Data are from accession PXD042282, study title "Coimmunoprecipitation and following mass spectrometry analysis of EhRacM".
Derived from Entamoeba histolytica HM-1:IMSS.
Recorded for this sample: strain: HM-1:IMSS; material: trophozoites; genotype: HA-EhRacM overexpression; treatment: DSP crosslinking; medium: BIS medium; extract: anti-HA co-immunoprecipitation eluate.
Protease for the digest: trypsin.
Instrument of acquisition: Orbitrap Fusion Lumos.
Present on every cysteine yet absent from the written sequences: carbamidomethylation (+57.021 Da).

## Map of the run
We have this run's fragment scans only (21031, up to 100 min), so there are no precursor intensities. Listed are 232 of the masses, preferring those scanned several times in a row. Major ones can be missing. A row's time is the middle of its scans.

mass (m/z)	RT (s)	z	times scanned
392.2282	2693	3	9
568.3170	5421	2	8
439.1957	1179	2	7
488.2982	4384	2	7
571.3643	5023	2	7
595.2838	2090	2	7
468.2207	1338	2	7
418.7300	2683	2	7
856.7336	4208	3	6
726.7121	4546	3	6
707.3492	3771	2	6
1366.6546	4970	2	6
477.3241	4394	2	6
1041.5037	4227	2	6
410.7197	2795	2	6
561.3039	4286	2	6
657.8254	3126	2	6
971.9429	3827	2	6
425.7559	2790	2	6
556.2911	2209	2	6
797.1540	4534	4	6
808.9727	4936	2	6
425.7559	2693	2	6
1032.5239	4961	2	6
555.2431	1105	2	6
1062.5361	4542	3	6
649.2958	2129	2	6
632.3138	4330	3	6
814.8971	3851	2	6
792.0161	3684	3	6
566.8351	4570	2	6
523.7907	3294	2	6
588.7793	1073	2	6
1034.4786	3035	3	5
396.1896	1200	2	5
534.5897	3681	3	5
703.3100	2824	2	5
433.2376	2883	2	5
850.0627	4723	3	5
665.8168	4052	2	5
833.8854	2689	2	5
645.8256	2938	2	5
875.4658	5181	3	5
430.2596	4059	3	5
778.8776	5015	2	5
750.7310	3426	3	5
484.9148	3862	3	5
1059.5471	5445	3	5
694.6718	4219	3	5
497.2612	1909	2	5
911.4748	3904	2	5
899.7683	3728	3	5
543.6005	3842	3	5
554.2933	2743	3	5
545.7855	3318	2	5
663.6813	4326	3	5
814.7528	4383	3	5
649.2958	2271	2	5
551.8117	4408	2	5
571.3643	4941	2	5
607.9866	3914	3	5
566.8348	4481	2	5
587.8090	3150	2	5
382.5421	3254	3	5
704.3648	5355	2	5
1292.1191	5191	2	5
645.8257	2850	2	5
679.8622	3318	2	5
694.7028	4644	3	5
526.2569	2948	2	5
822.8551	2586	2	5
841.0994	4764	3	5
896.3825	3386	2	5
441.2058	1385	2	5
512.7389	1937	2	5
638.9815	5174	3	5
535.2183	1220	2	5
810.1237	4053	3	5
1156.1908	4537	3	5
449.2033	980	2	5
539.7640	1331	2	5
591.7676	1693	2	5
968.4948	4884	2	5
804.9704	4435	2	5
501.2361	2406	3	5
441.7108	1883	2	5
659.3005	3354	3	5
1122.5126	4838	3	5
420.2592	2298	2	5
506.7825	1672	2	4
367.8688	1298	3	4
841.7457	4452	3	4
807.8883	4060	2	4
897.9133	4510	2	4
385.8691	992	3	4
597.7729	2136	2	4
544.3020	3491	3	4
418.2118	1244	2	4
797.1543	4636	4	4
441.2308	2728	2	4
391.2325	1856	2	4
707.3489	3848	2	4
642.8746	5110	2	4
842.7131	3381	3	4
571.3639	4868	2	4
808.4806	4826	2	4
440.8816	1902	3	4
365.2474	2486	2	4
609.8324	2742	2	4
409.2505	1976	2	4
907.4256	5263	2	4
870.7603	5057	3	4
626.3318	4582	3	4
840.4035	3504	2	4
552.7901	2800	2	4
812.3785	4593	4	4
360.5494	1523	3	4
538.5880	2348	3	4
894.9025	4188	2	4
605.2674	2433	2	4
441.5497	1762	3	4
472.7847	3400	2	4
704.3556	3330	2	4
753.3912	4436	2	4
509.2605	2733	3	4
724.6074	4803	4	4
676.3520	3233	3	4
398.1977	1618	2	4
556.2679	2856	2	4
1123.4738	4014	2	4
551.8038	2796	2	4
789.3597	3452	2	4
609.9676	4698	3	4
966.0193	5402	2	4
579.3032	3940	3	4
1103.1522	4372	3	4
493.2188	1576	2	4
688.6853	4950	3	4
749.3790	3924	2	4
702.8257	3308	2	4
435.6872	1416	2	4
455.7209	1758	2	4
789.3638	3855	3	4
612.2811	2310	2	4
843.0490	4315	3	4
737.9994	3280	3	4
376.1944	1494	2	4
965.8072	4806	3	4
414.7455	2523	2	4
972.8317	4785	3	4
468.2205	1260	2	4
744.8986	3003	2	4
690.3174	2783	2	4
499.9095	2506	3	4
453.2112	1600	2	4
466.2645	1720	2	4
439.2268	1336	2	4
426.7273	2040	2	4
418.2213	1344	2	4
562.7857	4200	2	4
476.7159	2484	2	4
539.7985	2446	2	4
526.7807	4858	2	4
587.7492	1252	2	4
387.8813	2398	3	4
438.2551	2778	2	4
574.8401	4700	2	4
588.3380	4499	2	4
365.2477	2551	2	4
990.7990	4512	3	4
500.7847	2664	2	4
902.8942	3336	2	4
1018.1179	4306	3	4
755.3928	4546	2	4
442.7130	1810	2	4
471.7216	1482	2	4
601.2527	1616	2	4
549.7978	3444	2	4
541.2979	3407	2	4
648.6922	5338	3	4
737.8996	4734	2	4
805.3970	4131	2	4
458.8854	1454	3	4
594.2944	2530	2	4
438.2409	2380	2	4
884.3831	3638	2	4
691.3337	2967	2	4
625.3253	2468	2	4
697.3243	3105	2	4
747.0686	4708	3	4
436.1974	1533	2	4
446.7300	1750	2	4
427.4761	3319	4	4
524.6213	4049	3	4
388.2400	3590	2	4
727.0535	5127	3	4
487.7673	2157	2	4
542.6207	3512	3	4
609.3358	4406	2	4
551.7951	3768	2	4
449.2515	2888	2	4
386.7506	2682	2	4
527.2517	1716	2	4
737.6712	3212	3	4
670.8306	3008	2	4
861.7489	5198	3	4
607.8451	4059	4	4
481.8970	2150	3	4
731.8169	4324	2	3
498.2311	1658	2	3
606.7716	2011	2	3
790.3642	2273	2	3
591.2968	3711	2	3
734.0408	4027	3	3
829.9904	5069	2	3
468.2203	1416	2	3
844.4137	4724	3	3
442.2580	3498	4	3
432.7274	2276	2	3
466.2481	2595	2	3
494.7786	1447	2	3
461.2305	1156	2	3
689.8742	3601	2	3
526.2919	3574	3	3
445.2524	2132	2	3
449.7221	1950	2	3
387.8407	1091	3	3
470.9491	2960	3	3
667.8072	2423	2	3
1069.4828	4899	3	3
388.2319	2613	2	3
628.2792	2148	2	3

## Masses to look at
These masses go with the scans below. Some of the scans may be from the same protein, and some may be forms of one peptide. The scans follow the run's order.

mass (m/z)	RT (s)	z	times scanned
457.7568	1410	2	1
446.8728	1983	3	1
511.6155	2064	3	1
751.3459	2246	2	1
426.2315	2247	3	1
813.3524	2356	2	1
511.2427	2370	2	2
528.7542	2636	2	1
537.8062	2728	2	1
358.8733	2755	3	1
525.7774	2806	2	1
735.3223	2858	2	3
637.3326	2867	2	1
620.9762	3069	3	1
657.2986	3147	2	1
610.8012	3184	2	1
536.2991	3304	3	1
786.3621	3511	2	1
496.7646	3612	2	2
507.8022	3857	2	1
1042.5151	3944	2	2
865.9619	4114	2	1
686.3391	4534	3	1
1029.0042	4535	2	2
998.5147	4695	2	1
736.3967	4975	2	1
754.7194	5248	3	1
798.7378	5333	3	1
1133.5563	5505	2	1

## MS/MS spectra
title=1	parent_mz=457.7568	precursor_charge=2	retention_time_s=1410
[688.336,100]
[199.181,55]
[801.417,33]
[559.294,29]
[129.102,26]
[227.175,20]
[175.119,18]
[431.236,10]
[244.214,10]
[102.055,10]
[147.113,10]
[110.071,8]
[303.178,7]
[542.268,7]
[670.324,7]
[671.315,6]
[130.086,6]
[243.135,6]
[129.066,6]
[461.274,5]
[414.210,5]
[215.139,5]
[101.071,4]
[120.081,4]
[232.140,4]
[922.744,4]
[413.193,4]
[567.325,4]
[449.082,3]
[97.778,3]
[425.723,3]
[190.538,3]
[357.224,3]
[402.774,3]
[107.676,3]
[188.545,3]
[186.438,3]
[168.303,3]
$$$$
Likeliest peptide: LLEQQQR (99%)
Source protein: GRAM domain-containing protein (EHI_044200, C4M792)
Peak annotations:
688.34  y5+
199.18  a2+
801.42  y6+
559.29  y4+
227.18  b2+
175.12  y1+
431.24  y3+
102.06  E immonium
303.18  y2+
542.27  y4-NH3+
670.32  y5-H2O+
671.32  y5-NH3+
243.14  internal LE
414.21  y3-NH3+
215.14  internal LE-CO
101.07  Q immonium

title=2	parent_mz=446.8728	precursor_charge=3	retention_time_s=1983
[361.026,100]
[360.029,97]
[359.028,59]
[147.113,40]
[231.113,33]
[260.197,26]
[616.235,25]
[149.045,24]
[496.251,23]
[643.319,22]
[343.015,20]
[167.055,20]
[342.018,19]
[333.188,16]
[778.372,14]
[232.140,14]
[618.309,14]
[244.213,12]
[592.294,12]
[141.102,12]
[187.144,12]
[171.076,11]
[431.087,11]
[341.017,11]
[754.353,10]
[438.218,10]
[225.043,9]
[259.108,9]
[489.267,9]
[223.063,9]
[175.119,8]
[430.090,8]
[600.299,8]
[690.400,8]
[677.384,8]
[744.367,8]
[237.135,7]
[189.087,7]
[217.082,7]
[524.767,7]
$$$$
Likeliest peptide: ESSELSHQFM[Oxidation]K (45%); alternatively something unlisted (55%)
Source protein: Cullin family profile domain-containing protein (EHI_179950, C4M646), if the peptide is right
Peak annotations:
147.11  y1+
189.09  a2+
217.08  b2+

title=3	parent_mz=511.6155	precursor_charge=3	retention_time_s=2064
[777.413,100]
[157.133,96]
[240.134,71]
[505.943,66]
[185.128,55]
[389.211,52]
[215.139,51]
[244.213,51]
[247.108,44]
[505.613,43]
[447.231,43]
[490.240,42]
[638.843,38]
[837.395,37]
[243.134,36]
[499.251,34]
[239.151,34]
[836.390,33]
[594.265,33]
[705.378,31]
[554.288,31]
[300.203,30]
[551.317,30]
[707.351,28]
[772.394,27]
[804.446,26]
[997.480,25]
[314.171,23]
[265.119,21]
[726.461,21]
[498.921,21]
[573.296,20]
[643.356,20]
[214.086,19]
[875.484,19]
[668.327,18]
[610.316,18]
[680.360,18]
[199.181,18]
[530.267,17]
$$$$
Likeliest peptide: QKLEEKPEYAGLK (90%)
Source protein: Protein transport protein SEC23 (EHI_008730, A0A8U0WPW4)
Peak annotations:
777.41  y7+
240.13  b2-NH3+
505.94  prec-NH3+++
389.21  y7++
505.61  prec-H2O+++
638.84  y11++
239.15  b2-H2O+
551.32  y5+
573.30  b9++
610.32  b5-H2O+
680.36  y6+
Probably mixed in: ALELM[Oxidation]GQSR [z=2] - b2+ 185.13, b3+ 314.17, y4+ 447.23, y5+ 594.27, y6+ 707.35, y7+ 836.39

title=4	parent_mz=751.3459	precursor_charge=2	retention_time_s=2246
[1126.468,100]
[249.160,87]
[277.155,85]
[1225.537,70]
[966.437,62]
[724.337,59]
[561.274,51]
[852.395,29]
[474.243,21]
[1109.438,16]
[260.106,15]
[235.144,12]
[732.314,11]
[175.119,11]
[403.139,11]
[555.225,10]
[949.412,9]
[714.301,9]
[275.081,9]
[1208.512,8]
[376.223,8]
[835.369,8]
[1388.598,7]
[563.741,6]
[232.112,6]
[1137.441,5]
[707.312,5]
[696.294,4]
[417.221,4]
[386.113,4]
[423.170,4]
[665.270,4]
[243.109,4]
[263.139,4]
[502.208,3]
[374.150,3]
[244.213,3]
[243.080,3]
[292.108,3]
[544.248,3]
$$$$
Likeliest peptide: IYVCNQYSGNQR (99%)
Source protein: Protein transport protein SEC23 (EHI_008730, A0A8U0WPW4)
Peak annotations:
1126.47  y9+
249.16  a2+
277.16  b2+
1225.54  y10+
966.44  y8+
724.34  y6+
561.27  y5+
852.40  y7+
474.24  y4+
1109.44  y9-NH3+
260.11  internal VC
235.14  internal YV-CO
175.12  y1+
403.14  internal CNQ
555.23  y9-NH3++
949.41  y8-NH3+
275.08  internal CN
1208.51  y10-NH3+
376.22  b3+
835.37  y7-NH3+
1388.60  y11+
563.74  y9++
232.11  internal VC-CO
707.31  y6-NH3+
417.22  y3+
423.17  internal YVC
243.11  internal NQ
263.14  internal YV
502.21  internal VCNQ
374.15  internal VCN
544.25  y5-NH3+

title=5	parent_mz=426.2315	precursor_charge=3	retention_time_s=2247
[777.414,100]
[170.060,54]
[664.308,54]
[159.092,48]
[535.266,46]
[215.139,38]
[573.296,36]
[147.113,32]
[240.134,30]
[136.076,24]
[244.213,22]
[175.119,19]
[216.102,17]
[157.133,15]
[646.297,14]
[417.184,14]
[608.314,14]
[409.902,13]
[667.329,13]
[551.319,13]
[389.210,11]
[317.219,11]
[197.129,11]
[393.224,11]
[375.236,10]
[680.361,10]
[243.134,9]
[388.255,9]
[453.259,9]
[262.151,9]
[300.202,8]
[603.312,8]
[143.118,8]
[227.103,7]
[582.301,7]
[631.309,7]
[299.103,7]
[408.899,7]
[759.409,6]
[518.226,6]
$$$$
Against scan 3, the neutral mass is about 256.15 Da lighter. Recurring here: that scan's y5+, y6+, y7+ and y7++.
Likeliest peptide: LEEKPEYAGLK (99%)
Source protein: Protein transport protein SEC23 (EHI_008730, A0A8U0WPW4)
Peak annotations:
777.41  y7+
215.14  a2+
573.30  y10-H2O++
147.11  y1+
136.08  Y immonium
551.32  y5+
389.21  y7++
317.22  y3+
680.36  y6+
243.13  b2+
388.26  y4+
453.26  y8++
582.30  y10++
631.31  internal PEYAGL
759.41  y7-H2O+
518.23  internal PEYAG

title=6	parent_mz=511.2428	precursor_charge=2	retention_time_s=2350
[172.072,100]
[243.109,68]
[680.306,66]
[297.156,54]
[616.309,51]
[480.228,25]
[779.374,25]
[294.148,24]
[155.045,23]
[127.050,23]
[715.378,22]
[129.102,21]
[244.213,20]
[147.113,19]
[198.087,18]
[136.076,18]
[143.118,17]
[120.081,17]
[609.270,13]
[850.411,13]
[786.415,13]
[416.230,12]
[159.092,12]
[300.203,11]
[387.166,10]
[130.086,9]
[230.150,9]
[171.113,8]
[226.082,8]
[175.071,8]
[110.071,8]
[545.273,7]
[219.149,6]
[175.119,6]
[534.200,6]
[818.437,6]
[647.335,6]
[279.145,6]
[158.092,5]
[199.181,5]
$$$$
Likeliest peptide: GNAVAEWM[Oxidation]K (99%)
Source protein: Protein transport protein SEC23 (EHI_008730, A0A8U0WPW4)
Peak annotations:
172.07  b2+
243.11  b3+
680.31  y5+
616.31  y5-CH4SO+
480.23  y3+
779.37  y6+
294.15  y2+
155.05  b2-NH3+
715.38  y6-CH4SO+
129.10  y1-H2O+
147.11  y1+
143.12  internal AV-CO
609.27  y4+
850.41  y7+
786.42  y7-CH4SO+
416.23  y3-CH4SO+
159.09  W immonium
387.17  internal AEW
130.09  y1-NH3+
230.15  y2-CH4SO+
171.11  internal AV
226.08  b3-NH3+
545.27  y4-CH4SO+
534.20  internal AEWM[Oxidation]

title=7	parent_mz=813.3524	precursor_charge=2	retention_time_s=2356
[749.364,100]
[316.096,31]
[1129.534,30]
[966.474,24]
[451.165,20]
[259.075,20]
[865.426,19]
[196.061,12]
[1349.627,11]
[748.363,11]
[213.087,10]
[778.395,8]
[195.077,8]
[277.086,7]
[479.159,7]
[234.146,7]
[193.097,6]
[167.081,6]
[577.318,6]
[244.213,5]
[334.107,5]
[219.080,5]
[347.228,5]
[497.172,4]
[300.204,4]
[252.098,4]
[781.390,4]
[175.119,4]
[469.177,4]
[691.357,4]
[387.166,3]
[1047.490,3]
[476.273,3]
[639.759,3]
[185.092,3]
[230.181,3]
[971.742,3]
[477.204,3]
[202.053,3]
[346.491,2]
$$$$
Likeliest peptide: EM[Oxidation]GYYTSSNTELSK (99%)
Source protein: Cullin family profile domain-containing protein (EHI_179950, C4M646)
Peak annotations:
316.10  b3-H2O+
1129.53  y10+
966.47  y9+
259.08  b2-H2O+
865.43  y8+
1349.63  y12+
213.09  b2-CH4SO+
778.40  y7+
277.09  b2+
479.16  b4-H2O+
234.15  y2+
577.32  y5+
334.11  b3+
347.23  y3+
497.17  b4+
469.18  a4+
691.36  y6+
476.27  y4+

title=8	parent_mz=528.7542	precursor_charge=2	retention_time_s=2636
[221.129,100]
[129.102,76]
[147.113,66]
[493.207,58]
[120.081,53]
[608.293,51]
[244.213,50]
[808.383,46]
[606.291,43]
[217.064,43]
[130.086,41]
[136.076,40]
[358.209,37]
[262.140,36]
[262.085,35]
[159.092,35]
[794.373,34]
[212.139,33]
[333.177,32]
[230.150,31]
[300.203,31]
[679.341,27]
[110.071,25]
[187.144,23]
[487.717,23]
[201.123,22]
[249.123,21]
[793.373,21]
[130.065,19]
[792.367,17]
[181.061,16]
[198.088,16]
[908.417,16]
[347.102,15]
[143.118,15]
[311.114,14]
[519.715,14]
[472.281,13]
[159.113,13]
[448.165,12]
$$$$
Likeliest peptide: TFESFSPNK (80%); alternatively something unlisted (20%)
Source protein: Cullin family profile domain-containing protein (EHI_179950, C4M646), if the peptide is right
Peak annotations:
221.13  a2+
129.10  y1-H2O+
147.11  y1+
120.08  F immonium
808.38  y7+
130.09  y1-NH3+
358.21  y3+
679.34  y6+
249.12  b2+
Probably mixed in: M[Oxidation]NWICADK [z=2] - b2+ 262.09, y2+ 262.14, y3+ 333.18, b3+ 448.17, y4+ 493.21, y5+ 606.29, y6+ 792.37

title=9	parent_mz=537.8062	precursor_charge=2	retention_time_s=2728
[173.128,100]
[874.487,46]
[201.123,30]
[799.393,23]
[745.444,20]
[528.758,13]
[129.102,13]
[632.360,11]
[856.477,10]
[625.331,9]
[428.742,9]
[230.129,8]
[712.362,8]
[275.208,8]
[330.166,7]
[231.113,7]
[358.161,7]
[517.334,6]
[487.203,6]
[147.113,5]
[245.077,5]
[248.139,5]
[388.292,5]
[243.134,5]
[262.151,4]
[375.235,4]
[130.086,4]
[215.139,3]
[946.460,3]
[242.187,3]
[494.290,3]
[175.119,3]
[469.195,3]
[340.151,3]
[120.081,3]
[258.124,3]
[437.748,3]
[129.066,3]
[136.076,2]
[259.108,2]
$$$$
Likeliest peptide: TVEILDSVAK (75%); alternatively something unlisted (25%)
Source protein: GRAM domain-containing protein (EHI_044200, C4M792), if the peptide is right
Peak annotations:
173.13  a2+
874.49  y8+
201.12  b2+
745.44  y7+
129.10  y1-H2O+
632.36  y6+
856.48  y8-H2O+
428.74  y8-H2O++
330.17  b3+
147.11  y1+
243.13  internal EI
130.09  y1-NH3+
215.14  internal EI-CO
437.75  y8++

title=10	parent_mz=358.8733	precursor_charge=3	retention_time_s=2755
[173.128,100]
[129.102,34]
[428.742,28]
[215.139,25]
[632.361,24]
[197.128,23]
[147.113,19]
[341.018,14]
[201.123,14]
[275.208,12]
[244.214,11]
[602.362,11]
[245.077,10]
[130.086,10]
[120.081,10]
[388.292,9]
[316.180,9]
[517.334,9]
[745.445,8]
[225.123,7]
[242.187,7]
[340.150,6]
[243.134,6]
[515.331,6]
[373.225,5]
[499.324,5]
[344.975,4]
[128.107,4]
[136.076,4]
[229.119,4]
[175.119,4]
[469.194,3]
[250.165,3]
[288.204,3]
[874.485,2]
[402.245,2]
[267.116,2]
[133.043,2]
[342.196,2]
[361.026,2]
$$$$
Likeliest peptide: EVTEVIEKK (90%)
Peak annotations:
129.10  y1-H2O+
147.11  y1+
201.12  a2+
275.21  y2+
130.09  y1-NH3+
517.33  y4+
745.45  y6+
373.23  y6++
499.32  y4-H2O+
229.12  b2+
250.17  y4-H2O++

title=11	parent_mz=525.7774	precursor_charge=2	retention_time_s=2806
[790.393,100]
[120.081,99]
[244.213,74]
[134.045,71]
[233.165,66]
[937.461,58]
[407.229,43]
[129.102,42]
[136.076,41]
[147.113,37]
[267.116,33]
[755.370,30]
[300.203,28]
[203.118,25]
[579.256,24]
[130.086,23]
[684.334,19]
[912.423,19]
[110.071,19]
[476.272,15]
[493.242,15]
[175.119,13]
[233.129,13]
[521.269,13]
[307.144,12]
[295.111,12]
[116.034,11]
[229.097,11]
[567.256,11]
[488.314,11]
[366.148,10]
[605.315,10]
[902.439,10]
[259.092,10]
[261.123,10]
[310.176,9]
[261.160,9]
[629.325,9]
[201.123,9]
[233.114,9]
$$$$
Likeliest peptide: IFGQESLEK (99%)
Source protein: Cullin family profile domain-containing protein (EHI_179950, C4M646)
Peak annotations:
790.39  y7+
120.08  F immonium
233.17  a2+
937.46  y8+
129.10  y1-H2O+
147.11  y1+
130.09  y1-NH3+
476.27  y4+
605.32  y5+
261.16  b2+
Probably mixed in: M[Oxidation]FAYNPYK [z=2] - b2+ 295.11, y2+ 310.18, b3+ 366.15, y3+ 407.23, y4+ 521.27, y5+ 684.33, y6+ 755.37, y7+ 902.44

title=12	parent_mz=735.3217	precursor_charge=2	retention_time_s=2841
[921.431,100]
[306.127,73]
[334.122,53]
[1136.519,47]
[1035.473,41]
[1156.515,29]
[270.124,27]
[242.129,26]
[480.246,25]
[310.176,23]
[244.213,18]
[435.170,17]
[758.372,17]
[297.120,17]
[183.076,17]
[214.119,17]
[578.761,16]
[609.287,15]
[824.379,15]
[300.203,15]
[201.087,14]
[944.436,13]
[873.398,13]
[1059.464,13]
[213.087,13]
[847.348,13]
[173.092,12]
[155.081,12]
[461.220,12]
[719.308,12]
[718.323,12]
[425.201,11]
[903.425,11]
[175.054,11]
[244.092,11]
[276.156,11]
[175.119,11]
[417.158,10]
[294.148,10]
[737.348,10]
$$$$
Likeliest peptide: M[Oxidation]WTNPSQEGFEK (99%)
Source protein: Protein transport protein SEC23 (EHI_008730, A0A8U0WPW4)
Peak annotations:
921.43  y8+
306.13  a2+
334.12  b2+
1136.52  y10+
1035.47  y9+
270.12  b2-CH4SO+
480.25  y4+
435.17  b3+
609.29  y5+
824.38  y7+
461.22  y8++
903.43  y8-H2O+
276.16  y2+
417.16  b3-H2O+
737.35  y6+

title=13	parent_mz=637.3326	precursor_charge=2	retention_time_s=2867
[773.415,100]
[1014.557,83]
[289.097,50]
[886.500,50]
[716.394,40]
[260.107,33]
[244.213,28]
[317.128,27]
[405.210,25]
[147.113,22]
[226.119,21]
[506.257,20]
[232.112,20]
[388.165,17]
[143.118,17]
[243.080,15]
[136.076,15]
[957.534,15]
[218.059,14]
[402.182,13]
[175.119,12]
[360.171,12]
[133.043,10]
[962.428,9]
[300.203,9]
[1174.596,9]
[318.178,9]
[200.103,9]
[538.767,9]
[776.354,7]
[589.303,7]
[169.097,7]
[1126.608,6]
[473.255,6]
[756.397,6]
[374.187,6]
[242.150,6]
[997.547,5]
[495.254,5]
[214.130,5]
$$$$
Likeliest peptide: VCGALGPLTSGNK (99%)
Source protein: Protein transport protein SEC23 (EHI_008730, A0A8U0WPW4)
Peak annotations:
773.42  y8+
1014.56  y11+
289.10  internal CGA
886.50  y9+
716.39  y7+
260.11  b2+
317.13  b3+
405.21  y4+
147.11  y1+
506.26  y5+
232.11  a2+
388.17  b4+
957.53  y10+
218.06  internal CG
402.18  internal CGAL
360.17  a4+
133.04  C(cam) immonium
1174.60  y12+
318.18  y3+
242.15  internal GAL

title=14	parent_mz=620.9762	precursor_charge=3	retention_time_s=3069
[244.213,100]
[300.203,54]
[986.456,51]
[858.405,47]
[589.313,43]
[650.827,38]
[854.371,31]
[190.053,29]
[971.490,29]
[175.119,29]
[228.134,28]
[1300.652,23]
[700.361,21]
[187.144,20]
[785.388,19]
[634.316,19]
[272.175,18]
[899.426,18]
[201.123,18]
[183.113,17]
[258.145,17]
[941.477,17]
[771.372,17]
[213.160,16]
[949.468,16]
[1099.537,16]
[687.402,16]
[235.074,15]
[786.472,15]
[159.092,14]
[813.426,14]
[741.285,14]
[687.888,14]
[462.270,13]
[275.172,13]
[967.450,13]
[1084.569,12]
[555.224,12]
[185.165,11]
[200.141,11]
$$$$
Likeliest peptide: INSM[Oxidation]VSEIISHQTTER (99%)
Source protein: Cullin family profile domain-containing protein (EHI_179950, C4M646)
Peak annotations:
858.41  y7+
650.83  y11++
971.49  y8+
175.12  y1+
228.13  b2+
1300.65  y11+
700.36  y12++
634.32  y5+
771.37  y6+
1084.57  y9+
200.14  a2+

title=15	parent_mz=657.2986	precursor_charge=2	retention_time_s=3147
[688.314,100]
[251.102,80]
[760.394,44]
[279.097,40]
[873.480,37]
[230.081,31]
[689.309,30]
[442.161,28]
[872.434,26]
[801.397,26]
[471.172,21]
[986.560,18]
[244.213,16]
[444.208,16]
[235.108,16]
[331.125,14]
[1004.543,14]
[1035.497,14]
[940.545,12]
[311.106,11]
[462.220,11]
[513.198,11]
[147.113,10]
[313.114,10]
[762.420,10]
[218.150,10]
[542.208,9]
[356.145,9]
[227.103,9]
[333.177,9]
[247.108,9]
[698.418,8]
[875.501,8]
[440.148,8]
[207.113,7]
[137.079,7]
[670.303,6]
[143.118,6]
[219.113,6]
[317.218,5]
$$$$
Likeliest peptide: DYYALPEEDAK (99%)
Source protein: Protein transport protein SEC23 (EHI_008730, A0A8U0WPW4)
Peak annotations:
688.31  y6+
251.10  a2+
279.10  b2+
442.16  b3+
872.43  y8+
801.40  y7+
471.17  internal PEED
444.21  y4-H2O+
235.11  internal YA
1035.50  y9+
462.22  y4+
513.20  b4+
147.11  y1+
218.15  y2+
542.21  internal PEEDA
356.15  internal PEE
227.10  internal PE
333.18  y3+
207.11  internal YA-CO
670.30  y6-H2O+
Probably mixed in: YM[Oxidation]ELAQM[Oxidation]VGLK [z=2] - b2+ 311.11, y3+ 317.22, b3+ 440.15, y7+ 762.42, y8+ 875.50, y9+ 1004.54

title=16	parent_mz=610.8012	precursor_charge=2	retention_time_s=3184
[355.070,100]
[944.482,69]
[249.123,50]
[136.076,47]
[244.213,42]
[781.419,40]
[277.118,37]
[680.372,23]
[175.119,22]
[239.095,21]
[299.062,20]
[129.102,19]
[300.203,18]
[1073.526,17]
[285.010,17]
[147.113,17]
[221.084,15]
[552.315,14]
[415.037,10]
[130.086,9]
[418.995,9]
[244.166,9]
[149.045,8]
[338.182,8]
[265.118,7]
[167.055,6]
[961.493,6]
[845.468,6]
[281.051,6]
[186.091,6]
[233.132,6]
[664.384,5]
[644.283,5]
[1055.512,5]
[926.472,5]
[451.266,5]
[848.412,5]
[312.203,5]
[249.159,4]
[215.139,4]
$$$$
Likeliest peptide: FEYTQTIYR (99%)
Source protein: Cullin family profile domain-containing protein (EHI_179950, C4M646)
Peak annotations:
944.48  y7+
249.12  a2+
136.08  Y immonium
781.42  y6+
277.12  b2+
680.37  y5+
175.12  y1+
1073.53  y8+
552.32  y4+
338.18  y2+
265.12  internal YT
1055.51  y8-H2O+
926.47  y7-H2O+
451.27  y3+
215.14  internal TI

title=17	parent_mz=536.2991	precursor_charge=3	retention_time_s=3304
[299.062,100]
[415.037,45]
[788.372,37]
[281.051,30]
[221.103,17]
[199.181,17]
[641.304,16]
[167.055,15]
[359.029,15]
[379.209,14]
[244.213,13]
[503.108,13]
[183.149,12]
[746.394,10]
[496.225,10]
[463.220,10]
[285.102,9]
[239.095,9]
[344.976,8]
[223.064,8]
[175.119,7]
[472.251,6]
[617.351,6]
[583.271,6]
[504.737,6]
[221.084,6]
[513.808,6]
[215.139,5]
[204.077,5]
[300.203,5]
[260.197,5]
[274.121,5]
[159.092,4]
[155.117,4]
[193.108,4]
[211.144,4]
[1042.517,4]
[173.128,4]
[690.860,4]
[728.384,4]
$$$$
Likeliest peptide: IIPIQEDVNISTHK (60%); alternatively something unlisted (40%)
Source protein: Cullin family profile domain-containing protein (EHI_179950, C4M646), if the peptide is right
Peak annotations:
199.18  a2+
472.25  y4+
1042.52  y9+
690.86  y12++

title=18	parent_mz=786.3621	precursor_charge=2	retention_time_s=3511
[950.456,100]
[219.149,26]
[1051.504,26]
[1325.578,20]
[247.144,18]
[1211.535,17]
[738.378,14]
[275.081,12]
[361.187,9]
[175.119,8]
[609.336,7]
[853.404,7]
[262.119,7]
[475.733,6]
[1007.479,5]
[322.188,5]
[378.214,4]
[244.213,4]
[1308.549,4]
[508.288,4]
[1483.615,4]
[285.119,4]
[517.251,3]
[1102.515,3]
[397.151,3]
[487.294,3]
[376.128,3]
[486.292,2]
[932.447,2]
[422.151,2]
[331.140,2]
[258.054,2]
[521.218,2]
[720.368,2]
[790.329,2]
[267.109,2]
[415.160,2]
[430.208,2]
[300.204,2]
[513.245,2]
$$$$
Likeliest peptide: VFNCTPDETSVFR (99%)
Source protein: Protein transport protein SEC23 (EHI_008730, A0A8U0WPW4)
Peak annotations:
950.46  y8+
219.15  a2+
1051.50  y9+
1325.58  y11+
247.14  b2+
1211.54  y10+
738.38  y6+
275.08  internal NC
361.19  b3+
175.12  y1+
609.34  y5+
853.40  y7+
262.12  internal FN
475.73  y8++
322.19  y2+
1308.55  y11-NH3+
508.29  y4+
517.25  y9-H2O++
376.13  internal NCT
932.45  y8-H2O+
422.15  internal FNC
521.22  b4+
720.37  y6-H2O+

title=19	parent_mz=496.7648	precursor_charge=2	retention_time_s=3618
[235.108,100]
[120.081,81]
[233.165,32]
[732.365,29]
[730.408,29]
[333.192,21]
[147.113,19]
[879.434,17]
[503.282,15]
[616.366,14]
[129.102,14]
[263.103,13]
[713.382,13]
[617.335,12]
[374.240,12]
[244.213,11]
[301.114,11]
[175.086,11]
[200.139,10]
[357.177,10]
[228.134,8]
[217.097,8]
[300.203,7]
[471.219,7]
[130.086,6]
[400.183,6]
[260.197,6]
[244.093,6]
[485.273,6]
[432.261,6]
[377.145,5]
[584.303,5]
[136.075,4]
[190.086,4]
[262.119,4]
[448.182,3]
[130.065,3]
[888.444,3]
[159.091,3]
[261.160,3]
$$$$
Likeliest peptide: LFDGQVWK (99%)
Source protein: Protein transport protein SEC23 (EHI_008730, A0A8U0WPW4)
Peak annotations:
120.08  F immonium
233.17  a2+
732.37  y6+
333.19  y2+
147.11  y1+
879.43  y7+
129.10  y1-H2O+
617.34  y5+
301.11  internal DGQ
130.09  y1-NH3+
400.18  internal DGQV
432.26  y3+
448.18  internal FDGQ
159.09  W immonium
261.16  b2+

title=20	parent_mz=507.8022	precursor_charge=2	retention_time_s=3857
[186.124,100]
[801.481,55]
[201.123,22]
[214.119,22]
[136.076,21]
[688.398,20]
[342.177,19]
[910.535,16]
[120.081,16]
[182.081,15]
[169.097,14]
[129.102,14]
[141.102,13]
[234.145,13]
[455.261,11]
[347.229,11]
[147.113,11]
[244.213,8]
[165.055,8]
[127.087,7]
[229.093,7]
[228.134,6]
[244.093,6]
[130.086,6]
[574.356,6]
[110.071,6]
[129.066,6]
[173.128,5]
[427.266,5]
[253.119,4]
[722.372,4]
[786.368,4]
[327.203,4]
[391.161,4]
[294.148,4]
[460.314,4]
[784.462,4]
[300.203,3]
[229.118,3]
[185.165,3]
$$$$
Likeliest peptide: NVLNNLLSK (99%)
Source protein: Cullin family profile domain-containing protein (EHI_179950, C4M646)
Peak annotations:
186.12  a2+
801.48  y7+
201.12  internal LS
214.12  b2+
688.40  y6+
342.18  internal LNN
129.10  y1-H2O+
234.15  y2+
455.26  internal LNNL
347.23  y3+
147.11  y1+
229.09  internal NN
228.13  internal LN
130.09  y1-NH3+
574.36  y5+
173.13  internal LS-CO
327.20  b3+
460.31  y4+
784.46  y7-NH3+

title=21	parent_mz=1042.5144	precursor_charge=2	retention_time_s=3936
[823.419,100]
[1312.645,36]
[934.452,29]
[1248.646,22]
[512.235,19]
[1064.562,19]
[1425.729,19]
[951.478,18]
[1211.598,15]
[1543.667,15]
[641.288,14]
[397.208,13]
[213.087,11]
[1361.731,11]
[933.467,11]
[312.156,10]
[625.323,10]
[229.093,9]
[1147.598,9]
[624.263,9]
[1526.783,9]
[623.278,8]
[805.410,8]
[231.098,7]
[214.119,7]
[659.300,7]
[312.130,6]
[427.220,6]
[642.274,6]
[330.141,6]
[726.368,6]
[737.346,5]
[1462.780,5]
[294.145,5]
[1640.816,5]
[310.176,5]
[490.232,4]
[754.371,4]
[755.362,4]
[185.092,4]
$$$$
Likeliest peptide: ETVNNTLTM[Oxidation]IQPTLDSYK (99%)
Source protein: Protein transport protein SEC23 (EHI_008730, A0A8U0WPW4)
Peak annotations:
823.42  y7+
1312.65  y11+
934.45  y8-NH3+
1248.65  y11-CH4SO+
512.24  y4+
1064.56  y9+
1425.73  y12+
951.48  y8+
1211.60  y10+
641.29  b6-H2O+
397.21  y3+
213.09  b2-H2O+
1361.73  y12-CH4SO+
933.47  y8-H2O+
312.16  b3-H2O+
625.32  y5+
229.09  internal NN
1147.60  y10-CH4SO+
1526.78  y13+
805.41  y7-H2O+
231.10  b2+
214.12  internal VN
659.30  b6+
312.13  internal NNT-H2O
427.22  internal PTLD
642.27  b6-NH3+
330.14  internal NNT
726.37  y6+
1462.78  y13-CH4SO+
1640.82  y14+
310.18  y2+
490.23  internal TM[Oxidation]IQ
754.37  b7-H2O+
755.36  b7-NH3+

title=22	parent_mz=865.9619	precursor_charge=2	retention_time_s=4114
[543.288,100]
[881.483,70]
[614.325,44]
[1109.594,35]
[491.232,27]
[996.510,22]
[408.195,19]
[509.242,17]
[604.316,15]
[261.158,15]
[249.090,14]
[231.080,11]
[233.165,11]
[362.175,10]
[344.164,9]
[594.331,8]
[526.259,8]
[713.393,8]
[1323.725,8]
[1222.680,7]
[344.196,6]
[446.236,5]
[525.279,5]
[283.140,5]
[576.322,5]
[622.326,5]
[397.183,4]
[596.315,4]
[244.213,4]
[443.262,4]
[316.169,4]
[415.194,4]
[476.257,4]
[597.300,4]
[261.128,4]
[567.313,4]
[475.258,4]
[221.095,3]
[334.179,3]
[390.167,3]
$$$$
Likeliest peptide: FLM[Oxidation]TILDPAVAPGQNK (99%)
Source protein: Protein transport protein SEC23 (EHI_008730, A0A8U0WPW4)
Peak annotations:
543.29  y5+
881.48  y9+
614.33  y6+
1109.59  y11+
491.23  b4-H2O+
996.51  y10+
408.20  b3+
509.24  b4+
604.32  b5-H2O+
261.16  b2+
249.09  internal M[Oxidation]T
231.08  internal M[Oxidation]T-H2O
233.17  a2+
362.18  internal LM[Oxidation]T
344.16  internal LM[Oxidation]T-H2O
594.33  a5+
526.26  y5-NH3+
713.39  y7+
1323.73  y13+
1222.68  y12+
344.20  b3-CH4SO+
446.24  y4+
283.14  internal PGQ
622.33  b5+
397.18  internal PGQN
597.30  y6-NH3+
261.13  internal LM[Oxidation]
475.26  internal LM[Oxidation]TI
221.10  internal M[Oxidation]T-CO

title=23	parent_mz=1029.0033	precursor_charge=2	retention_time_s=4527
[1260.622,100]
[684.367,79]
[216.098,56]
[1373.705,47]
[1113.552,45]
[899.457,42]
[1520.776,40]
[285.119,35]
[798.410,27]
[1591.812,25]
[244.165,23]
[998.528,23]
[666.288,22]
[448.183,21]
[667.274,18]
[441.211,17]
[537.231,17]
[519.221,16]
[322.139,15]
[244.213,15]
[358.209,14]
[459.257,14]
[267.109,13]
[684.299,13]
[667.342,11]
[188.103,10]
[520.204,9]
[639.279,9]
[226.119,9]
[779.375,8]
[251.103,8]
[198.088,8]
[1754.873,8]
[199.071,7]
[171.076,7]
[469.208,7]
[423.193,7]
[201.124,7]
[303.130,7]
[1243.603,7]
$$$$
Likeliest peptide: NTSYAFIFDVTNPQTNPK (99%)
Source protein: Protein transport protein SEC23 (EHI_008730, A0A8U0WPW4)
Peak annotations:
1260.62  y11+
684.37  y6+
216.10  b2+
1373.71  y12+
1113.55  y10+
899.46  y8+
1520.78  y13+
285.12  b3-H2O+
798.41  y7+
1591.81  y14+
244.17  y2+
998.53  y9+
666.29  b6-H2O+
448.18  b4-H2O+
667.27  b6-NH3+
441.21  internal TNPQ
537.23  b5+
519.22  b5-H2O+
322.14  internal SYA
358.21  y3+
459.26  y4+
684.30  b6+
667.34  y6-NH3+
188.10  a2+
520.20  b5-NH3+
226.12  internal PQ
779.38  b7-H2O+
251.10  internal SY
198.09  b2-H2O+
1754.87  y15+
199.07  b2-NH3+
469.21  internal SYAF
201.12  internal VT
303.13  b3+
1243.60  y11-NH3+

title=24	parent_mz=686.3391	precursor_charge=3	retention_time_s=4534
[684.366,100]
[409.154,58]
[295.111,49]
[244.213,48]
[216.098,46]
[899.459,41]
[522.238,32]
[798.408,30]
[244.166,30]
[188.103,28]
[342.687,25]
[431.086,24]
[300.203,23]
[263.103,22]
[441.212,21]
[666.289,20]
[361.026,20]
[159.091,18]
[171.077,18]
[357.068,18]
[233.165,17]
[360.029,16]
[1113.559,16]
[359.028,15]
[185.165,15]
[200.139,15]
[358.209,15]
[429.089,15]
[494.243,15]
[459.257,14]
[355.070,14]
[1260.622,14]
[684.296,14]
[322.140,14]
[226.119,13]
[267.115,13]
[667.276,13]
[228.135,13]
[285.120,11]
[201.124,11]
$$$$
The same neutral mass as scan 23, at another charge and at about the same time. Recurring here: scan 23's y2+, y3+, y4+, y6+, y7+, y8+, y10+ and y11+.
Likeliest peptide: NTSYAFIFDVTNPQTNPK (99%)
Source protein: Protein transport protein SEC23 (EHI_008730, A0A8U0WPW4)
Peak annotations:
684.37  y6+
216.10  b2+
899.46  y8+
798.41  y7+
244.17  y2+
188.10  a2+
342.69  y6++
263.10  internal FD
441.21  internal TNPQ
666.29  b6-H2O+
1113.56  y10+
358.21  y3+
459.26  y4+
1260.62  y11+
684.30  b6+
322.14  internal SYA
226.12  internal PQ
667.28  b6-NH3+
285.12  b3-H2O+
201.12  internal VT

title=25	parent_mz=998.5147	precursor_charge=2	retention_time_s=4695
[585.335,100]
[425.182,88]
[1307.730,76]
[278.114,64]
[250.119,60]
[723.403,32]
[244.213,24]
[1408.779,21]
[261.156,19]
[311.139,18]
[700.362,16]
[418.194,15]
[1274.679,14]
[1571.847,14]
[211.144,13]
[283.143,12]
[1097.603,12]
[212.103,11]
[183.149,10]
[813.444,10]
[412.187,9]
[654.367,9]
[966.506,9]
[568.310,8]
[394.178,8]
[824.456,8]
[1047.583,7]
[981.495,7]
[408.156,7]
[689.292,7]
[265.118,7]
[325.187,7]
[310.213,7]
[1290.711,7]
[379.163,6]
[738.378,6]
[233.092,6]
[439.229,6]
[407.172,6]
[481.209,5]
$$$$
Likeliest peptide: NYFYTPLVGQLDPNINK (99%)
Source protein: Cullin family profile domain-containing protein (EHI_179950, C4M646)
Peak annotations:
585.34  y5+
425.18  b3+
1307.73  y12+
278.11  b2+
250.12  a2+
1408.78  y13+
261.16  y2+
311.14  internal YF
700.36  y6+
1571.85  y14+
211.14  internal PL
283.14  internal YF-CO
1097.60  y10+
212.10  internal PN
183.15  internal PL-CO
813.44  y7+
412.19  internal FYT
654.37  y12++
568.31  y5-NH3+
394.18  internal FYT-H2O
981.50  y9-NH3+
408.16  b3-NH3+
689.29  b5+
265.12  internal YT
325.19  internal PNI
310.21  internal PLV
1290.71  y12-NH3+
439.23  internal PNIN
407.17  b3-H2O+

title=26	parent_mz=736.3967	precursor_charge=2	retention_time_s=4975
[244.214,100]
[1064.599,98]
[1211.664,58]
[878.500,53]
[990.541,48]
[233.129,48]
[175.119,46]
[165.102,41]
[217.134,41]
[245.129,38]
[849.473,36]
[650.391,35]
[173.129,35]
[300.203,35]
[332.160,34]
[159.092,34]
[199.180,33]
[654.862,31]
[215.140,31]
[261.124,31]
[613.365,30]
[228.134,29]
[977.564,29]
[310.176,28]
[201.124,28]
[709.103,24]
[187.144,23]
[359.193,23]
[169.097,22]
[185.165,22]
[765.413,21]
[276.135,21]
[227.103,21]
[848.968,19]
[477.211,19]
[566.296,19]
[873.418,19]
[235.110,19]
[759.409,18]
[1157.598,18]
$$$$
Likeliest peptide: YPFSVLDLNIYK (99%)
Source protein: GRAM domain-containing protein (EHI_044200, C4M792)
Peak annotations:
1064.60  y9+
1211.66  y10+
878.50  y7+
233.13  a2+
650.39  y5+
332.16  internal PFS
654.86  y11++
261.12  b2+
977.56  y8+
310.18  y2+
765.41  y6+
477.21  b4-H2O+

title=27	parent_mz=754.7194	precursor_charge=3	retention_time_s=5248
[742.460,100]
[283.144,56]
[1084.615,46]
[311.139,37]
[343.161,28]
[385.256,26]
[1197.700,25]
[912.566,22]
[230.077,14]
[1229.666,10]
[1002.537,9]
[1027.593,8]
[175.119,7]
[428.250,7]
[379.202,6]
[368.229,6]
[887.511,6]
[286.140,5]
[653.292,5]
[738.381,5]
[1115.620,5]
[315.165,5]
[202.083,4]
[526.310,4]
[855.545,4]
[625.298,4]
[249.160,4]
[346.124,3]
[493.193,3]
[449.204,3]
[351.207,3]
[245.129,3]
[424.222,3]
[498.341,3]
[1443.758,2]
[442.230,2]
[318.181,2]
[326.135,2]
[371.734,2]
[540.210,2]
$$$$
Likeliest peptide: NDLVFTEDVNLDTFLTHLR (99%)
Source protein: Protein transport protein SEC23 (EHI_008730, A0A8U0WPW4)
Peak annotations:
343.16  b3+
230.08  b2+
1229.67  y10+
1002.54  y8+
175.12  y1+
887.51  y7+
1115.62  y9+
315.17  a3+
202.08  a2+
526.31  y4+
346.12  internal TED
493.19  internal FTED
424.22  b4-H2O+
1443.76  y12+
442.23  b4+
326.14  b3-NH3+
Probably mixed in: FYIGDGIPFIPLR [z=2] - b2+ 311.14, y3+ 385.26, y4+ 498.34, b6+ 653.29, y6+ 742.46, y7+ 855.55, y8+ 912.57, y9+ 1027.59, y10+ 1084.62, y11+ 1197.70

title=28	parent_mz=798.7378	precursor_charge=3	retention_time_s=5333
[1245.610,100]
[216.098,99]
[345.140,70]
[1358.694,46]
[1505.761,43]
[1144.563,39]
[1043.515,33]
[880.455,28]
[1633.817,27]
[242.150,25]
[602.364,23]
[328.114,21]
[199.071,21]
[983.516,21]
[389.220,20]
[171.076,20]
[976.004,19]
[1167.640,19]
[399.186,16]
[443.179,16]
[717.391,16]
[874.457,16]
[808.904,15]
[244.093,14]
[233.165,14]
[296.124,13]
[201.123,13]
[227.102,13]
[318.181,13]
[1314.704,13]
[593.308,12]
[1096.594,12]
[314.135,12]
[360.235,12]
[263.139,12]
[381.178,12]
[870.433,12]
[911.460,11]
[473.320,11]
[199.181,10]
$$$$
Likeliest peptide: TNEVGFIQFITTYYDELGRK (99%)
Source protein: Protein transport protein SEC23 (EHI_008730, A0A8U0WPW4)
Peak annotations:
1245.61  y10+
216.10  b2+
345.14  b3+
1358.69  y11+
1505.76  y12+
1144.56  y9+
1043.52  y8+
880.46  y7+
1633.82  y13+
242.15  internal IQ
602.36  y5+
328.11  b3-NH3+
199.07  b2-NH3+
389.22  internal FIQ
976.00  y16++
717.39  y6+
808.90  y13-NH3++
244.09  internal NE
318.18  internal GFI
360.24  y3+
473.32  y4+

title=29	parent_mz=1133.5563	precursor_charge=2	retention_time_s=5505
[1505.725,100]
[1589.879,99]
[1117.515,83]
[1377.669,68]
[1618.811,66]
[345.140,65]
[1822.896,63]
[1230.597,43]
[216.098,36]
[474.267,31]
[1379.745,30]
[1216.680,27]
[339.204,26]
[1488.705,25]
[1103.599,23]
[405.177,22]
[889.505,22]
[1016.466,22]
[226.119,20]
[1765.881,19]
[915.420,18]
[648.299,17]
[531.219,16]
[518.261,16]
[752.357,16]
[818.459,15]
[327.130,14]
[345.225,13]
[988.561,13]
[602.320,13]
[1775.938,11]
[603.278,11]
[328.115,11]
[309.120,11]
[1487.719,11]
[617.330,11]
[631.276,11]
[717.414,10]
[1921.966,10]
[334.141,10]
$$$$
Against scan 28, the neutral mass is about 128.09 Da lighter. The peaks in common include that scan's b2+ and b3+. Shifted by that mass: that scan's y4+ to 345.23 (y3+ here), y5+ to 474.27 (y4+ here), y7+ to 752.36 (y6+ here), y8+ to 915.42 (y7+ here), y9+ to 1016.47 (y8+ here).
Likeliest peptide: TNEVGFIQFITTYYDELGR (99%)
Source protein: Protein transport protein SEC23 (EHI_008730, A0A8U0WPW4)
Peak annotations:
1505.73  y12+
1117.52  y9+
1377.67  y11+
1618.81  y13+
345.14  b3+
1822.90  y15+
1230.60  y10+
216.10  b2+
474.27  y4+
1488.71  y12-NH3+
1016.47  y8+
1765.88  y14+
915.42  y7+
648.30  b6+
752.36  y6+
327.13  b3-H2O+
345.23  y3+
328.12  b3-NH3+
1487.72  y12-H2O+
631.28  b6-NH3+
1921.97  y16+
Probably mixed in: EAGSFGEPLYLDVATTLLDAGK [z=2] - y7+ 717.41, y8+ 818.46, y10+ 988.56, y11+ 1103.60, y12+ 1216.68, y13+ 1379.75, y15+ 1589.88, y17+ 1775.94

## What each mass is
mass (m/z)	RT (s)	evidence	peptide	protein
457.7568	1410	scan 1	LLEQQQR	GRAM domain-containing protein (C4M792)
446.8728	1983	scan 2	ESSELSHQFM[Oxidation]K (only a guess)	Cullin family profile domain-containing protein (C4M646), if the peptide is right
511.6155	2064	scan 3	QKLEEKPEYAGLK	Protein transport protein SEC23 (A0A8U0WPW4)
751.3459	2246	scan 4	IYVCNQYSGNQR	Protein transport protein SEC23 (A0A8U0WPW4)
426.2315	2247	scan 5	LEEKPEYAGLK	Protein transport protein SEC23 (A0A8U0WPW4)
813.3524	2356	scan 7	EM[Oxidation]GYYTSSNTELSK	Cullin family profile domain-containing protein (C4M646)
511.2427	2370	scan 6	GNAVAEWM[Oxidation]K	Protein transport protein SEC23 (A0A8U0WPW4)
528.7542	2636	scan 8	TFESFSPNK (uncertain)	Cullin family profile domain-containing protein (C4M646), if the peptide is right
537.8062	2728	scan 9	TVEILDSVAK (uncertain)	GRAM domain-containing protein (C4M792), if the peptide is right
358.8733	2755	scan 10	EVTEVIEKK	-
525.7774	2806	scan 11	IFGQESLEK	Cullin family profile domain-containing protein (C4M646)
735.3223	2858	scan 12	M[Oxidation]WTNPSQEGFEK	Protein transport protein SEC23 (A0A8U0WPW4)
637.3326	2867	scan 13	VCGALGPLTSGNK	Protein transport protein SEC23 (A0A8U0WPW4)
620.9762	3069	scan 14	INSM[Oxidation]VSEIISHQTTER	Cullin family profile domain-containing protein (C4M646)
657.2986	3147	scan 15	DYYALPEEDAK	Protein transport protein SEC23 (A0A8U0WPW4)
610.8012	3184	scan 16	FEYTQTIYR	Cullin family profile domain-containing protein (C4M646)
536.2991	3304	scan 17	IIPIQEDVNISTHK (uncertain)	Cullin family profile domain-containing protein (C4M646), if the peptide is right
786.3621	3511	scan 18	VFNCTPDETSVFR	Protein transport protein SEC23 (A0A8U0WPW4)
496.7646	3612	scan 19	LFDGQVWK	Protein transport protein SEC23 (A0A8U0WPW4)
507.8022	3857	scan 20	NVLNNLLSK	Cullin family profile domain-containing protein (C4M646)
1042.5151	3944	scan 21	ETVNNTLTM[Oxidation]IQPTLDSYK	Protein transport protein SEC23 (A0A8U0WPW4)
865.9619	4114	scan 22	FLM[Oxidation]TILDPAVAPGQNK	Protein transport protein SEC23 (A0A8U0WPW4)
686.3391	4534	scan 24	NTSYAFIFDVTNPQTNPK	Protein transport protein SEC23 (A0A8U0WPW4)
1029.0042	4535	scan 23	NTSYAFIFDVTNPQTNPK	Protein transport protein SEC23 (A0A8U0WPW4)
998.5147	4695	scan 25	NYFYTPLVGQLDPNINK	Cullin family profile domain-containing protein (C4M646)
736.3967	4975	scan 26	YPFSVLDLNIYK	GRAM domain-containing protein (C4M792)
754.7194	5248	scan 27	NDLVFTEDVNLDTFLTHLR	Protein transport protein SEC23 (A0A8U0WPW4)
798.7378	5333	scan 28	TNEVGFIQFITTYYDELGRK	Protein transport protein SEC23 (A0A8U0WPW4)
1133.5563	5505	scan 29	TNEVGFIQFITTYYDELGR	Protein transport protein SEC23 (A0A8U0WPW4)

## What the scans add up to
- Scans 1 and 26: 2 peptides of GRAM domain-containing protein (EHI_044200, C4M792). These scans cover residues 122-133 and 173-179 of its 458 residues. Scan 9 may belong here too.
- Scans 3, 4, 5, 6, 12, 13, 15, 18, 19, 21, 22, 23, 24, 27, 28 and 29: 15 peptides of Protein transport protein SEC23 (EHI_008730, A0A8U0WPW4). These scans cover residues 354-361, 376-388, 414-431, 433-452, 462-473, 553-565, 571-588, 622-654 and 666-712 of its 721 residues.
- Scans 7, 11, 14, 16, 20 and 25: 6 peptides of Cullin family profile domain-containing protein (EHI_179950, C4M646). These scans cover residues 28-43, 127-157, 235-243, 256-264 and 322-330 of its 639 residues. Scans 2, 8 and 17 may belong here too.